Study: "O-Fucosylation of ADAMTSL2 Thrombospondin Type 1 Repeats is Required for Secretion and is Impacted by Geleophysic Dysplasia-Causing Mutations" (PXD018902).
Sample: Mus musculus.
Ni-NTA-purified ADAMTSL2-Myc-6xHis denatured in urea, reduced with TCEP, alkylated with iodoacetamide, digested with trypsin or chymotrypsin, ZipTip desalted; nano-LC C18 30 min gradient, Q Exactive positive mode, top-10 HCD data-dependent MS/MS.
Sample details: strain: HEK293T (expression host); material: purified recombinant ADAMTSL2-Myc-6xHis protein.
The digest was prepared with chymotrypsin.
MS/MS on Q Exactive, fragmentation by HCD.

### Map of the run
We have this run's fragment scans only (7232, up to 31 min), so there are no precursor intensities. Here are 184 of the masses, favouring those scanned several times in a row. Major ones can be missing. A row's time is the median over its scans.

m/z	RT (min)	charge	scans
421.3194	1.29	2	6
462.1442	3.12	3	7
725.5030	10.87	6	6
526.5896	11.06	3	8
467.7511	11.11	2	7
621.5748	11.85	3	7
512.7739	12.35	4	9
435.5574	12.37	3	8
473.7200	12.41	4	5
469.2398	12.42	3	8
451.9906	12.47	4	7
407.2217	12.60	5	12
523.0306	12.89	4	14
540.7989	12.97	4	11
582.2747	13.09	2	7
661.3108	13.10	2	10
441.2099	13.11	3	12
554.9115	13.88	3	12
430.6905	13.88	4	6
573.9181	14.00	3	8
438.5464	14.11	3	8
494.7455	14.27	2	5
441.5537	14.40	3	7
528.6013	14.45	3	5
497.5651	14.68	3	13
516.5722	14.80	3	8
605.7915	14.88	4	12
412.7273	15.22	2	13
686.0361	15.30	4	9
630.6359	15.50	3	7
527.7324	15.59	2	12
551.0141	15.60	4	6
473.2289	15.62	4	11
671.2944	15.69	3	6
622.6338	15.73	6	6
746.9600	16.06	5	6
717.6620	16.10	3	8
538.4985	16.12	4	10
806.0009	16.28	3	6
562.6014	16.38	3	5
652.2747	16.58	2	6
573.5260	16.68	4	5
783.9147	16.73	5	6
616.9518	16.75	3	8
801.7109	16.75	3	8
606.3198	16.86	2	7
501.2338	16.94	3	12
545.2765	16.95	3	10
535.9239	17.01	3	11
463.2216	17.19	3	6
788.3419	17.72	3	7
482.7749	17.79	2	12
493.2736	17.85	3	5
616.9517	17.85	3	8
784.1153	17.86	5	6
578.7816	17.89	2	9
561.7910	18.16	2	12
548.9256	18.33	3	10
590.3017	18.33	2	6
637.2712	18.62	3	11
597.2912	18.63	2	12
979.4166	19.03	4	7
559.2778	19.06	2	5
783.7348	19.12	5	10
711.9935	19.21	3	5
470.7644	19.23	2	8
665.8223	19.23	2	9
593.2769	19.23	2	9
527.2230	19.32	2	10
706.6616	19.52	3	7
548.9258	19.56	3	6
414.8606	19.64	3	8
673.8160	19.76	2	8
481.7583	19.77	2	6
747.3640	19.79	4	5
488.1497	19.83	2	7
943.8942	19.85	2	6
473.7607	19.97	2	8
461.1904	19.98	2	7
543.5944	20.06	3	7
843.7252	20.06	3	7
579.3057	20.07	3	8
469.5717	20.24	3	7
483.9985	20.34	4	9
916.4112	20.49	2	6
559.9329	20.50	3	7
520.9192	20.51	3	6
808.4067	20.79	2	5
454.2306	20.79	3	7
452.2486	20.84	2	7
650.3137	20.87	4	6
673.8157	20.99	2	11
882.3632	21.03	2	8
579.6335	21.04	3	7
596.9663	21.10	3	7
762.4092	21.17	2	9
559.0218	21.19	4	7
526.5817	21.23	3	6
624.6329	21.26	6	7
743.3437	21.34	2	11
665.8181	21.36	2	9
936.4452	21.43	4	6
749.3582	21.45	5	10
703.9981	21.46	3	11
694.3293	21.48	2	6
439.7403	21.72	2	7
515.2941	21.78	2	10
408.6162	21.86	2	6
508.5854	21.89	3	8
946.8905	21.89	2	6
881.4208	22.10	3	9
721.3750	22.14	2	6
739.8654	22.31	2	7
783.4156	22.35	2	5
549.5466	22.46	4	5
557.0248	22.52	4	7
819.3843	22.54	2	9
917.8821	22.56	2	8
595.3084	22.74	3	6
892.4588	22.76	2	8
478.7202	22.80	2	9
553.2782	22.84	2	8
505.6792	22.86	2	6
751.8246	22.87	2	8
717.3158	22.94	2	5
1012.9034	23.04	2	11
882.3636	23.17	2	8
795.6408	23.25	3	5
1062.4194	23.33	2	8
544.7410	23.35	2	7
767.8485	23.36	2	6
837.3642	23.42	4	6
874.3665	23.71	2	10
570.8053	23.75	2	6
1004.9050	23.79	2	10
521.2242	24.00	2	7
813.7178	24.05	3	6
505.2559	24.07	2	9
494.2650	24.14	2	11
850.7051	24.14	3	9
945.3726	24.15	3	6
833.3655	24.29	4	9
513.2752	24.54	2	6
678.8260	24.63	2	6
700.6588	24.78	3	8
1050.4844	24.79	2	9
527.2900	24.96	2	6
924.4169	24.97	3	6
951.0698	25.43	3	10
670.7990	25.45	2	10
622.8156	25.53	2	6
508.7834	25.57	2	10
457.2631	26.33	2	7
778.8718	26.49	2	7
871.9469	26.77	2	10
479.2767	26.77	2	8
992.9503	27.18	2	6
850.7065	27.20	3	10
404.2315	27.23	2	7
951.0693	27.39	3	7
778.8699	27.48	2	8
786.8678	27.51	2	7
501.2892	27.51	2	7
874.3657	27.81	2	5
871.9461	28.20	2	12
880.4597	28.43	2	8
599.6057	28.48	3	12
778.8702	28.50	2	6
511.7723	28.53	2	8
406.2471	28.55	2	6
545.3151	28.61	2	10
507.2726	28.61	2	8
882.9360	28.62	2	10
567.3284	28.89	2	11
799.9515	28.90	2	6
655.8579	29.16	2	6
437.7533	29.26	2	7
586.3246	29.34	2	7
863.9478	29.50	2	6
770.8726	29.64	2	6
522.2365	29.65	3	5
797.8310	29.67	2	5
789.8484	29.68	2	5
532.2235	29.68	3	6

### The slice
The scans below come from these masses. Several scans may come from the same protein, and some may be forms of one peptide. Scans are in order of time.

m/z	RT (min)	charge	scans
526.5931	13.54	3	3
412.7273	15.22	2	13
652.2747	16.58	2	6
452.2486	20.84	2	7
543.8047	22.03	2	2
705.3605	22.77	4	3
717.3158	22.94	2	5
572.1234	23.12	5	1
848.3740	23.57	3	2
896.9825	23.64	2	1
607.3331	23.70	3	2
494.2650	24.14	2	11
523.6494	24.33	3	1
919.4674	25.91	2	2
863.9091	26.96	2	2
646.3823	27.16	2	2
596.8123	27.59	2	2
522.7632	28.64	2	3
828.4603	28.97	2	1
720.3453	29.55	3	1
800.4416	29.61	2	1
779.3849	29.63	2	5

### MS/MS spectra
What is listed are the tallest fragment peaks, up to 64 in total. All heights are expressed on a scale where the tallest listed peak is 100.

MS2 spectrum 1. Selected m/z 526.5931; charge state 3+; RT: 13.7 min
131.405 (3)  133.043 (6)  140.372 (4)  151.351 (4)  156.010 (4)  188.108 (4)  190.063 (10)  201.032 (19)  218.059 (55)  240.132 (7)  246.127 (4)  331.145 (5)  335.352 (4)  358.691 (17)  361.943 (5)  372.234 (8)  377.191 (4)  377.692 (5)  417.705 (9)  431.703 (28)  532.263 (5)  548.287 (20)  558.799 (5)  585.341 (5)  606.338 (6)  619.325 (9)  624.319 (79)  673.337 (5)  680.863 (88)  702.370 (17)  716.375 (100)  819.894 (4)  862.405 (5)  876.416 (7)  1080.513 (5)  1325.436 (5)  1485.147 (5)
Candidate: GC(cam)ISRKC(cam)PAIREM
How sure: firm
Ion assignments:
133.043: imm C(cam)
190.063: a2
218.059: b2
331.145: b3
358.691: y6^2
372.234: internal SRK
431.703: b7^2
532.263: internal SRKC(cam)
548.287: y4
619.325: y5
624.319: y10^2
680.863: y11^2
702.370: b6
716.375: y6
862.405: b7
876.416: y7

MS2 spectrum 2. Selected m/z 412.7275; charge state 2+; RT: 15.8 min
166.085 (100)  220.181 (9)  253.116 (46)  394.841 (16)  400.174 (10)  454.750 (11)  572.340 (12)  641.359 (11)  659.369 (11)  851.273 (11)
Candidate: KKLDSSF
How sure: tentative
Ion assignments:
166.085: y1
253.116: y2
572.340: b5
641.359: b6-18
659.369: b6

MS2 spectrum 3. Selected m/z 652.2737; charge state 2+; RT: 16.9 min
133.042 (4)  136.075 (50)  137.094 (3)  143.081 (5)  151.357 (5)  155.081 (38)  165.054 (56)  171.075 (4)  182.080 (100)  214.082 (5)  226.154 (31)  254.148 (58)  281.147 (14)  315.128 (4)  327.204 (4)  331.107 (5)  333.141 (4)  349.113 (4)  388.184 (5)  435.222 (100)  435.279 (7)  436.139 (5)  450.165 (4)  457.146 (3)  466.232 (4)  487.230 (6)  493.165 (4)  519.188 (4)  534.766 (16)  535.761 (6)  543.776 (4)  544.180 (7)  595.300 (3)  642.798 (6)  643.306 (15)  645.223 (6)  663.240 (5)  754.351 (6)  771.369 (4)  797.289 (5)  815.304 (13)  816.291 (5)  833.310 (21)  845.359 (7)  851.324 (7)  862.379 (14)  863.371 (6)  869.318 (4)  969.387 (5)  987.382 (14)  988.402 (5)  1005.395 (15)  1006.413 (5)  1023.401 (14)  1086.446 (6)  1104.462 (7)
Candidate: GSSTC(cam)STSTPGVY
How sure: good
Ion assignments:
133.042: imm C(cam)
136.075: imm Y
155.081: internal PG
182.080: y1
214.082: b3-18
254.148: internal PGV
281.147: y2
315.128: b4-18
331.107: internal STC(cam)-18
333.141: b4
349.113: internal STC(cam)
435.222: y4
450.165: internal TC(cam)ST
493.165: b5
663.240: b7-18
851.324: b9-18
869.318: b9
1005.395: b11-18
1023.401: b11
1104.462: b12-18

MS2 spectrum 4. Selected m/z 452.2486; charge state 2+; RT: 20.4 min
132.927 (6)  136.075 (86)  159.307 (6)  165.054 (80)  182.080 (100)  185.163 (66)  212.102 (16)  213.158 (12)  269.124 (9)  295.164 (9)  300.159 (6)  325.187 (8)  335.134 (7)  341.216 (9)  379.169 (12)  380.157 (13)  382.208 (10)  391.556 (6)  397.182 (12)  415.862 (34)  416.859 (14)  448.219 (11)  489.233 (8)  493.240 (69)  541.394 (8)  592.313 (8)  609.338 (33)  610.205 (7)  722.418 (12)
Candidate: not identified

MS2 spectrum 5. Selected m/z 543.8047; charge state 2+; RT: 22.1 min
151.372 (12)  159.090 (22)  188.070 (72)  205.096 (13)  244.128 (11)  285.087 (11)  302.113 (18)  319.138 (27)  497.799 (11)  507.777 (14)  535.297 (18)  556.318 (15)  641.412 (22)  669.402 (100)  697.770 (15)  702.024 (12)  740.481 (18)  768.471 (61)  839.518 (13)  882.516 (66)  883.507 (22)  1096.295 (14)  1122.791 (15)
Candidate: (cam)-ARVTALVNW
How sure: tentative
Ion assignments:
159.090: imm W
205.096: y1
302.113: y2-17
319.138: y2
535.297: precursor-17^2
556.318: b5
641.412: a6
669.402: b6
768.471: b7
882.516: b8

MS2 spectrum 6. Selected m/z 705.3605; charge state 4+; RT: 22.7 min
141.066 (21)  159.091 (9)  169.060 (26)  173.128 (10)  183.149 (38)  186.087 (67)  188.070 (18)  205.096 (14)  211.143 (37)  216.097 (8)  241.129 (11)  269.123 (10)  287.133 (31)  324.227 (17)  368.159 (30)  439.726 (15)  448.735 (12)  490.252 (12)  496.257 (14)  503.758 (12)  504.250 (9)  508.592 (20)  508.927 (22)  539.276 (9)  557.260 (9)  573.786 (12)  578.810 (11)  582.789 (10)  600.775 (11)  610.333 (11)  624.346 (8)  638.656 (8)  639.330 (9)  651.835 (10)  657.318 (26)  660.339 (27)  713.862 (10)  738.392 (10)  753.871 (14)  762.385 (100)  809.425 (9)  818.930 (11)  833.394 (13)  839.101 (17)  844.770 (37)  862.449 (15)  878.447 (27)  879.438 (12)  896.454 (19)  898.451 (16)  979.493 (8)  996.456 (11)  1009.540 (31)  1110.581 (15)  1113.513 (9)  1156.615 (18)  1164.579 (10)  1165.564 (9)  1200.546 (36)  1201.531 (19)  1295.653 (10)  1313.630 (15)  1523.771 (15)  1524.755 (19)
Candidate: unknown

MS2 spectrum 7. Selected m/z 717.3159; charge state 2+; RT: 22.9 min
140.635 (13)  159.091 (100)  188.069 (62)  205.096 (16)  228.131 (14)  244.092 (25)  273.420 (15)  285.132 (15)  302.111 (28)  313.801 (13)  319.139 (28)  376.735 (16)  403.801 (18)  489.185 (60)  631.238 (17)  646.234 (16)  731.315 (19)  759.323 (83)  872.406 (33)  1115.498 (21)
Candidate: HFC(cam)GGSLINENW
How sure: firm
Ion assignments:
159.091: imm W
205.096: y1
244.092: internal NE
285.132: b2
302.111: y2-17
319.139: y2
646.234: b6
759.323: b7
872.406: b8
1115.498: b10

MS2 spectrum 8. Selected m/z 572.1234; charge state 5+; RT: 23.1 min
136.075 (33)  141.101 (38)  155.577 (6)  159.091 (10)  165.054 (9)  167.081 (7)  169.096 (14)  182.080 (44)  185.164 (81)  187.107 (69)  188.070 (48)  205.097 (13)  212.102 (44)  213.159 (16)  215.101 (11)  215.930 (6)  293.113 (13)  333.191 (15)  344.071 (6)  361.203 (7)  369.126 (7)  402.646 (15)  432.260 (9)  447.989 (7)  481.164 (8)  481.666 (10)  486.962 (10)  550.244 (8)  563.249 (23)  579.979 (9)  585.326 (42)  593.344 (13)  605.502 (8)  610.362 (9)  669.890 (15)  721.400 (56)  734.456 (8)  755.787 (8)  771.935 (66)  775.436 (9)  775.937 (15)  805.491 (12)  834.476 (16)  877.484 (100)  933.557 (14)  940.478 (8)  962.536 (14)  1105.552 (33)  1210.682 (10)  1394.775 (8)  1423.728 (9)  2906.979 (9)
Candidate: VILAHVTAQPAPNPEDLKRATSIVKW with an M+2 precursor
How sure: good
Ion assignments:
159.091: imm W
185.164: a2
205.097: y1
213.159: b2
333.191: y2
432.260: y3
585.326: y15^3
734.456: b7
771.935: y13^2
805.491: b8
877.484: y15^2
933.557: b9

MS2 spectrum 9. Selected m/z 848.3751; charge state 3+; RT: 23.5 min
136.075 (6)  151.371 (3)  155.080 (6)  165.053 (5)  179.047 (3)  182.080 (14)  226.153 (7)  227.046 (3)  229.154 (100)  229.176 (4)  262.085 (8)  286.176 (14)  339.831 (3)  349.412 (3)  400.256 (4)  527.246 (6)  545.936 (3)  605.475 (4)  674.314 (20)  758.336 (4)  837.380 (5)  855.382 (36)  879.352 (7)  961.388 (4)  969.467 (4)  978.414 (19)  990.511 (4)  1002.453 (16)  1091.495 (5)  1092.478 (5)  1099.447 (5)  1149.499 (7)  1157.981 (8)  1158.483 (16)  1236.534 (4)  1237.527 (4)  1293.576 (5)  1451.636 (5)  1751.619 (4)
Candidate: TC(cam)SN(deam)C(cam)KQVIGTGSFFPKGEDFY
How sure: tentative
Other candidates: TC(cam)SNC(cam)KQ(deam)VIGTGSFFPKGEDFY [speculative]; TC(cam)SNC(cam)KQVIGTGSFFPKGEDFY with an M+1 precursor [speculative]
The 1 Da shift has two readings: isotope or deamidation.
Ion assignments for the first candidate:
136.075: imm Y
182.080: y1
262.085: b2
527.246: internal PKGED
674.314: internal PKGEDF
758.336: y6
837.380: y7-18
855.382: y7
961.388: b8-18
1002.453: y8
1092.478: b9
1149.499: b10
1293.576: y11
1451.636: y13

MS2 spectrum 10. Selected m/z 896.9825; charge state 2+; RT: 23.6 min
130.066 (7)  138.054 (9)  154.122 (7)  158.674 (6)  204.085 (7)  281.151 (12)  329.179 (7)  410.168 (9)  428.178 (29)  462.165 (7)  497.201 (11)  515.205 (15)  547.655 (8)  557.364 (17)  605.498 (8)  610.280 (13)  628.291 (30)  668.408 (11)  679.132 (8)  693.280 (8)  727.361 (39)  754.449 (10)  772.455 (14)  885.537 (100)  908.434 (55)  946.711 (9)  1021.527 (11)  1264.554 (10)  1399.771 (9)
Candidate: SLQKTTLIPGGSESLVY
How sure: good
Ion assignments:
281.151: y2
329.179: b3
428.178: internal PGGSE
515.205: internal PGGSES
754.449: b7-18
772.455: b7
885.537: b8
908.434: y9
1021.527: y10

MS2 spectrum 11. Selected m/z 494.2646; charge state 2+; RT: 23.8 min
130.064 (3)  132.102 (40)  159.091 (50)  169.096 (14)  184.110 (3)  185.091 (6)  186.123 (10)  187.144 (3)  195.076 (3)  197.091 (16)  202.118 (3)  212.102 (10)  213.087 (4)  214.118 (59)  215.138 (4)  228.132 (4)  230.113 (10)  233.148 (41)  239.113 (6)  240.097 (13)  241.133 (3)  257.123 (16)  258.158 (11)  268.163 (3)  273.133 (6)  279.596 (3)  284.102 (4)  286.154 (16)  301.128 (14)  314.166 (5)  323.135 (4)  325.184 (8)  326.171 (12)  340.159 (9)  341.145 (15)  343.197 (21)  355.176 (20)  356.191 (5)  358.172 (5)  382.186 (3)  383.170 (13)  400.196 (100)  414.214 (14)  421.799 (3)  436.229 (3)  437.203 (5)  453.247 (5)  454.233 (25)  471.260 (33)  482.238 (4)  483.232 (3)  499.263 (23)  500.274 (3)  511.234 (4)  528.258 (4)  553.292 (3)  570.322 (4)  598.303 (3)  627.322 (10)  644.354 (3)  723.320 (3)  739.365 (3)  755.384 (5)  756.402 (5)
Candidate: VNWVQQTL
How sure: firm
Ion assignments:
132.102: y1
159.091: imm W
186.123: a2
197.091: b2-17
202.118: internal QT-28
212.102: internal QT-18
214.118: b2
215.138: y2-18
228.132: internal VQ
230.113: internal QT
233.148: y2
257.123: internal QQ
258.158: internal WV-28
273.133: internal NW-28
286.154: internal WV
301.128: internal NW
340.159: internal QQT-18
343.197: y3-18
356.191: internal VQQ
358.172: internal QQT
382.186: b3-18
383.170: b3-17
400.196: b3
414.214: internal WVQ
482.238: b4-17
499.263: b4
528.258: internal NWVQ
570.322: y5-18
627.322: b5
755.384: b6
756.402: y6-18

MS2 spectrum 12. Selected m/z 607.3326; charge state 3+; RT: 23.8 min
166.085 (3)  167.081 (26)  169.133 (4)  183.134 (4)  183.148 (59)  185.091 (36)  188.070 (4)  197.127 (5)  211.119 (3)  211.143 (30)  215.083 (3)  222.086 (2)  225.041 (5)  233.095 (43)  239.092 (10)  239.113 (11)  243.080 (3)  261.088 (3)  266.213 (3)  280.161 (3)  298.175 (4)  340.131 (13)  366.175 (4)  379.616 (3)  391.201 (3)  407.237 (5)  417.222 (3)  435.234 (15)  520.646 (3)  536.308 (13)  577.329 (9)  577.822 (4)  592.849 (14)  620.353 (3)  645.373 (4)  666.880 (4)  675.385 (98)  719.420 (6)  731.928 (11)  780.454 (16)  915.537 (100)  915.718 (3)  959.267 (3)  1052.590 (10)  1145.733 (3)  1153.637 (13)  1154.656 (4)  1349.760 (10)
Candidate: EMPLPVTHPVVRNALF
How sure: firm
Ion assignments:
166.085: y1
169.133: internal PV-28
183.148: internal PL-28
197.127: internal PV
211.119: internal TH-28
211.143: internal PL
233.095: a2
239.113: internal TH
243.080: b2-18
261.088: b2
298.175: internal PVT
340.131: b3-18
435.234: internal PVTH
577.329: y10^2
620.353: y5
645.373: internal PLPVTH
666.880: y12-17^2
675.385: y12^2
719.420: y6
731.928: y13^2
780.454: y14^2
915.537: y8
1052.590: y9
1153.637: y10
1349.760: y12

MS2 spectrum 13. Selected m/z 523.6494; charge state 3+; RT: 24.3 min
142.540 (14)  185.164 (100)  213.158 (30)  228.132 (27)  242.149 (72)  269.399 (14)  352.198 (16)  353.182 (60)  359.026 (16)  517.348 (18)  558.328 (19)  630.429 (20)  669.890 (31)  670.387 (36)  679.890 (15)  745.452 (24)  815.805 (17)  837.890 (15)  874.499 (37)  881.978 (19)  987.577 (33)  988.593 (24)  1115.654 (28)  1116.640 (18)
Candidate: IVQLQIEDLTRKL
How sure: firm
Ion assignments:
185.164: a2
213.158: b2
242.149: internal QL
517.348: y4
558.328: y9^2
630.429: y5
669.890: y11-18^2
670.387: y11-17^2
745.452: y6
874.499: y7
987.577: y8
1115.654: y9

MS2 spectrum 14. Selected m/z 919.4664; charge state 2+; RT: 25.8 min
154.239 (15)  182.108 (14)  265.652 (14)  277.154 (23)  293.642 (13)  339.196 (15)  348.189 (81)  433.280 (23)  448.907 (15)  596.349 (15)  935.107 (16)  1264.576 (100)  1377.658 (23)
Candidate: IYAILPDGEVVGDSARY
How sure: good
Ion assignments:
277.154: b2
348.189: b3
1264.576: y12
1377.658: y13

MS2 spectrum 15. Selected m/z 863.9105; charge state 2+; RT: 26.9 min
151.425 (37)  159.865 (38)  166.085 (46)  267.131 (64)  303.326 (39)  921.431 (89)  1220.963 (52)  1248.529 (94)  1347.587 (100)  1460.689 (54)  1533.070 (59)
Candidate: GGFDSTKDLPDDVITF
How sure: good
Ion assignments:
166.085: y1
267.131: y2
921.431: b9
1248.529: b12
1347.587: b13
1460.689: b14

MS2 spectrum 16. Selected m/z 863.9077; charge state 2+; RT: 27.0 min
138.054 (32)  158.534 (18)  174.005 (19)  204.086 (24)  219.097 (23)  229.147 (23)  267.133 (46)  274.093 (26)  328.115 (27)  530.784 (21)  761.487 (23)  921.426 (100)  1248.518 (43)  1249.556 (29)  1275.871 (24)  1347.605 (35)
Same precursor as scan 15 and at about the same time. Recurring here: scan 15's b9, b12, b13 and y2.
Candidate: GGFDSTKDLPDDVITF
How sure: good
Ion assignments:
267.133: y2
328.115: internal PDD
921.426: b9
1248.518: b12
1347.605: b13

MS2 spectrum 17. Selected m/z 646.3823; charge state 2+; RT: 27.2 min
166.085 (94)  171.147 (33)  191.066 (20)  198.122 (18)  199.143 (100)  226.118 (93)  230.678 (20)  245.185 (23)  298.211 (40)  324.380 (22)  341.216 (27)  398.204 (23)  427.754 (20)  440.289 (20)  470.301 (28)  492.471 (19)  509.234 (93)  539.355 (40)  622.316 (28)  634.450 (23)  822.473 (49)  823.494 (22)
Candidate: VVVLQPDAPQIL
How sure: good
Ion assignments:
171.147: a2
199.143: b2
245.185: y2
298.211: b3
341.216: internal VLQ
440.289: internal VVLQ
470.301: y4
509.234: internal PDAPQ
539.355: b5
622.316: internal PDAPQI
822.473: b8

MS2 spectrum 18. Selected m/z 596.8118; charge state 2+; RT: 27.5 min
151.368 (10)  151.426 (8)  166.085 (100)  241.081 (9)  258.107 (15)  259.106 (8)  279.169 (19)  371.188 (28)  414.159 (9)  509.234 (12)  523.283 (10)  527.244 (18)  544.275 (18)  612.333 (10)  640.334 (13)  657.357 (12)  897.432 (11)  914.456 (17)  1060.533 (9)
Candidate: IGNSTAIQELF
How sure: good
Ion assignments:
166.085: y1
258.107: internal QE
279.169: y2
527.244: b6-17
544.275: b6
640.334: b7-17
657.357: b7
897.432: b9-17
914.456: b9

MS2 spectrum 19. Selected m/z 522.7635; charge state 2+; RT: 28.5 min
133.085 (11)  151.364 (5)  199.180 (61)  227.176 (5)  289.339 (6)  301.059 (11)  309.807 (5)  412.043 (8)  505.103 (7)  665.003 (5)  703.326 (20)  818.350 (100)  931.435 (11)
Candidate: IIFDEPPVD
How sure: tentative
Ion assignments:
199.180: a2
227.176: b2
818.350: y7
931.435: y8

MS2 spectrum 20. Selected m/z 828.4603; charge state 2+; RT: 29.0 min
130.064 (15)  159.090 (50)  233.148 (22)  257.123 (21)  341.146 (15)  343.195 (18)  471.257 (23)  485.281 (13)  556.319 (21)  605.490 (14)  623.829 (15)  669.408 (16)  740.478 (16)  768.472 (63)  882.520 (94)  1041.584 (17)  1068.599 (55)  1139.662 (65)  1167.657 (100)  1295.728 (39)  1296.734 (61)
Relative to scan 11, the neutral mass is about 668.39 Da heavier. The peaks in common include scan 11's y2. Shifted by that mass: scan 11's b2 to 882.520 (b8 here), b3 to 1068.599 (b9 here), b4 to 1167.657 (b10 here), b5 to 1295.728 (b11 here).
Candidate: (cam)-ARVTALVNWVQQTL
How sure: fair
Ion assignments:
159.090: imm W
233.148: y2
257.123: internal QQ
343.195: y3-18
471.257: y4-18
485.281: b4
556.319: b5
669.408: b6
740.478: a7
768.472: b7
882.520: b8
1068.599: b9
1139.662: a10
1167.657: b10
1295.728: b11
1296.734: b11 13C

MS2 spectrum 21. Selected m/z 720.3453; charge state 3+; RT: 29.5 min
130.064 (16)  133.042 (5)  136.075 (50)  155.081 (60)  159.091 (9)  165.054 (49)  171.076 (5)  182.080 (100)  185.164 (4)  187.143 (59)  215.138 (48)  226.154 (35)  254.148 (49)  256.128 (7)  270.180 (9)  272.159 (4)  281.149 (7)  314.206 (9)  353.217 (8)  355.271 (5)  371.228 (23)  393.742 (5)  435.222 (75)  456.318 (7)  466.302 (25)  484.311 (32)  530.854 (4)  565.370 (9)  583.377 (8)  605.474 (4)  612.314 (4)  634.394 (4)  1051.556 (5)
Relative to scan 3, the neutral mass is about 855.48 Da heavier. The peaks in common include scan 3's y1, y2 and y4.
Candidate: TLVGIVSWGSSTC(cam)STSTPGVY
How sure: good
Ion assignments:
133.042: imm C(cam)
136.075: imm Y
155.081: internal PG
159.091: imm W
182.080: y1
187.143: a2
215.138: b2
254.148: internal PGV
256.128: internal TPG
270.180: internal LVG
281.149: y2
314.206: b3
353.217: b4-18
371.228: b4
435.222: y4
456.318: a5
466.302: b5-18
484.311: b5
565.370: b6-18
583.377: b6

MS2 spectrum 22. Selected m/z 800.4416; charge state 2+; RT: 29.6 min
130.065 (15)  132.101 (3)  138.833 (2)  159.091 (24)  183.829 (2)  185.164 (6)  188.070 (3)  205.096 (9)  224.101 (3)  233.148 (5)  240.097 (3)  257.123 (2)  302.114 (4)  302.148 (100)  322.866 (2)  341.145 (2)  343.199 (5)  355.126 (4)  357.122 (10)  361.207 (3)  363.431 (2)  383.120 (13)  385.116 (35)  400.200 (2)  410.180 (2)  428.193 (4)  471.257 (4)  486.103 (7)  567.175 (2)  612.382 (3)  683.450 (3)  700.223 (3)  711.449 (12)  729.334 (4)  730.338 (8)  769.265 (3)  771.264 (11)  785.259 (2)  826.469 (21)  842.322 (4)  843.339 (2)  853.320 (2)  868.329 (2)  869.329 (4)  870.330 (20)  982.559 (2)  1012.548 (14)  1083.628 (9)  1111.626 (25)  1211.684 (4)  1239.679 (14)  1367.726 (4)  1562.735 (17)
Relative to scan 11, the neutral mass is about 612.35 Da heavier. Shared peaks include scan 11's y1 and y2. Moved by the same mass: scan 11's b2 to 826.469 (b8 here), b3 to 1012.548 (b9 here), b4 to 1111.626 (b10 here), b5 to 1239.679 (b11 here), b6 to 1367.726 (b12 here).
Candidate: ARVTALVN(deam)WVQQTL
How sure: firm
Ion assignments:
132.101: y1
159.091: imm W
233.148: y2
343.199: y3-18
361.207: y3
471.257: y4-18
612.382: b6
683.450: a7
711.449: b7
826.469: b8
1012.548: b9
1083.628: a10
1111.626: b10
1211.684: a11
1239.679: b11
1367.726: b12

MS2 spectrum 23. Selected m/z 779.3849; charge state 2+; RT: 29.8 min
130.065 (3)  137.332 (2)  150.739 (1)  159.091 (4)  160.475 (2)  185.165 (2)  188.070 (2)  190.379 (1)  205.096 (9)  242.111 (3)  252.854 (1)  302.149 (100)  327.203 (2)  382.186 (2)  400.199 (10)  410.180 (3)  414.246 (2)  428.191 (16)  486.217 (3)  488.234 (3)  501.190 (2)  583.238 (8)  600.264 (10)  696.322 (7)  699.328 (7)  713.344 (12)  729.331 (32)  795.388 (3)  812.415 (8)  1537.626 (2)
Candidate: VTGDFVLPSGPWPW
How sure: tentative
Ion assignments:
159.091: imm W
205.096: y1
242.111: internal PSG
302.149: y2
428.191: internal SGPW
488.234: y3
729.331: y6

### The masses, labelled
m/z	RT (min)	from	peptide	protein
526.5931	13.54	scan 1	GC(cam)ISRKC(cam)PAIREM	-
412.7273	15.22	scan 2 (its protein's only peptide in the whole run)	KKLDSSF (uncertain)	Atm, if the peptide is right (rests on one peptide)
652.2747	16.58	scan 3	GSSTC(cam)STSTPGVY	Chymotrypsinogen A (P00766) of Bos taurus, a contaminant
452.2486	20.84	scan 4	not assigned	-
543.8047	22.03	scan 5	(cam)-ARVTALVNW (uncertain)	Chymotrypsinogen A (P00766) of Bos taurus, a contaminant, if the peptide is right
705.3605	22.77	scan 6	not assigned	-
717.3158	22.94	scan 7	HFC(cam)GGSLINENW	Chymotrypsinogen A (P00766) of Bos taurus, a contaminant
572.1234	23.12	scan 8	VILAHVTAQPAPNPEDLKRATSIVKW with an M+2 precursor	A2M of Bos taurus, a contaminant
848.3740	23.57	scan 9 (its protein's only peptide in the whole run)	TC(cam)SN(deam)C(cam)KQVIGTGSFFPKGEDFY (uncertain)	Fhl1 (rests on one peptide)
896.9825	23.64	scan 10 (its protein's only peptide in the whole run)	SLQKTTLIPGGSESLVY	Sf3b3 (rests on one peptide)
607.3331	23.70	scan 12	EMPLPVTHPVVRNALF	A2M of Bos taurus, a contaminant
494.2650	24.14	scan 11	VNWVQQTL	Chymotrypsinogen A (P00766) of Bos taurus, a contaminant
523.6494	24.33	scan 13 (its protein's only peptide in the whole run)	IVQLQIEDLTRKL	Sf1 (rests on one peptide)
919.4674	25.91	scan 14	IYAILPDGEVVGDSARY	A2M of Bos taurus, a contaminant
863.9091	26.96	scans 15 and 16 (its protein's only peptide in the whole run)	GGFDSTKDLPDDVITF	Sema3a (rests on one peptide)
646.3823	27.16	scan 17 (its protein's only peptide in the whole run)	VVVLQPDAPQIL	Clstn3 (rests on one peptide)
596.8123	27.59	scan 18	IGNSTAIQELF	Tubb5 (or a close relative)
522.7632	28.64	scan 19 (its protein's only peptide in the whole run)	IIFDEPPVD (uncertain)	Psmd11, if the peptide is right (rests on one peptide)
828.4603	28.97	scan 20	(cam)-ARVTALVNWVQQTL (uncertain)	Chymotrypsinogen A (P00766) of Bos taurus, a contaminant, if the peptide is right
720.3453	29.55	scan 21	TLVGIVSWGSSTC(cam)STSTPGVY	Chymotrypsinogen A (P00766) of Bos taurus, a contaminant
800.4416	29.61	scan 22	ARVTALVN(deam)WVQQTL	Chymotrypsinogen A (P00766) of Bos taurus, a contaminant
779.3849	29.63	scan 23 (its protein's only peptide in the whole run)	VTGDFVLPSGPWPW (uncertain)	Mss51, if the peptide is right (rests on one peptide)

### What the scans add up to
- Scans 3, 7, 11, 21 and 22: 5 peptides of Chymotrypsinogen A (P00766, Bos taurus), a common contaminant. These scans cover residues 40-51 and 208-242 of its 245 residues. Scans 5 and 20 may belong here too.
- Scans 8, 12 and 14: 3 peptides of Alpha-2-macroglobulin (A2M, Q7SIH1, Bos taurus), a common contaminant. These scans cover residues 542-558, 1148-1163 and 1249-1274 of its 1510 residues.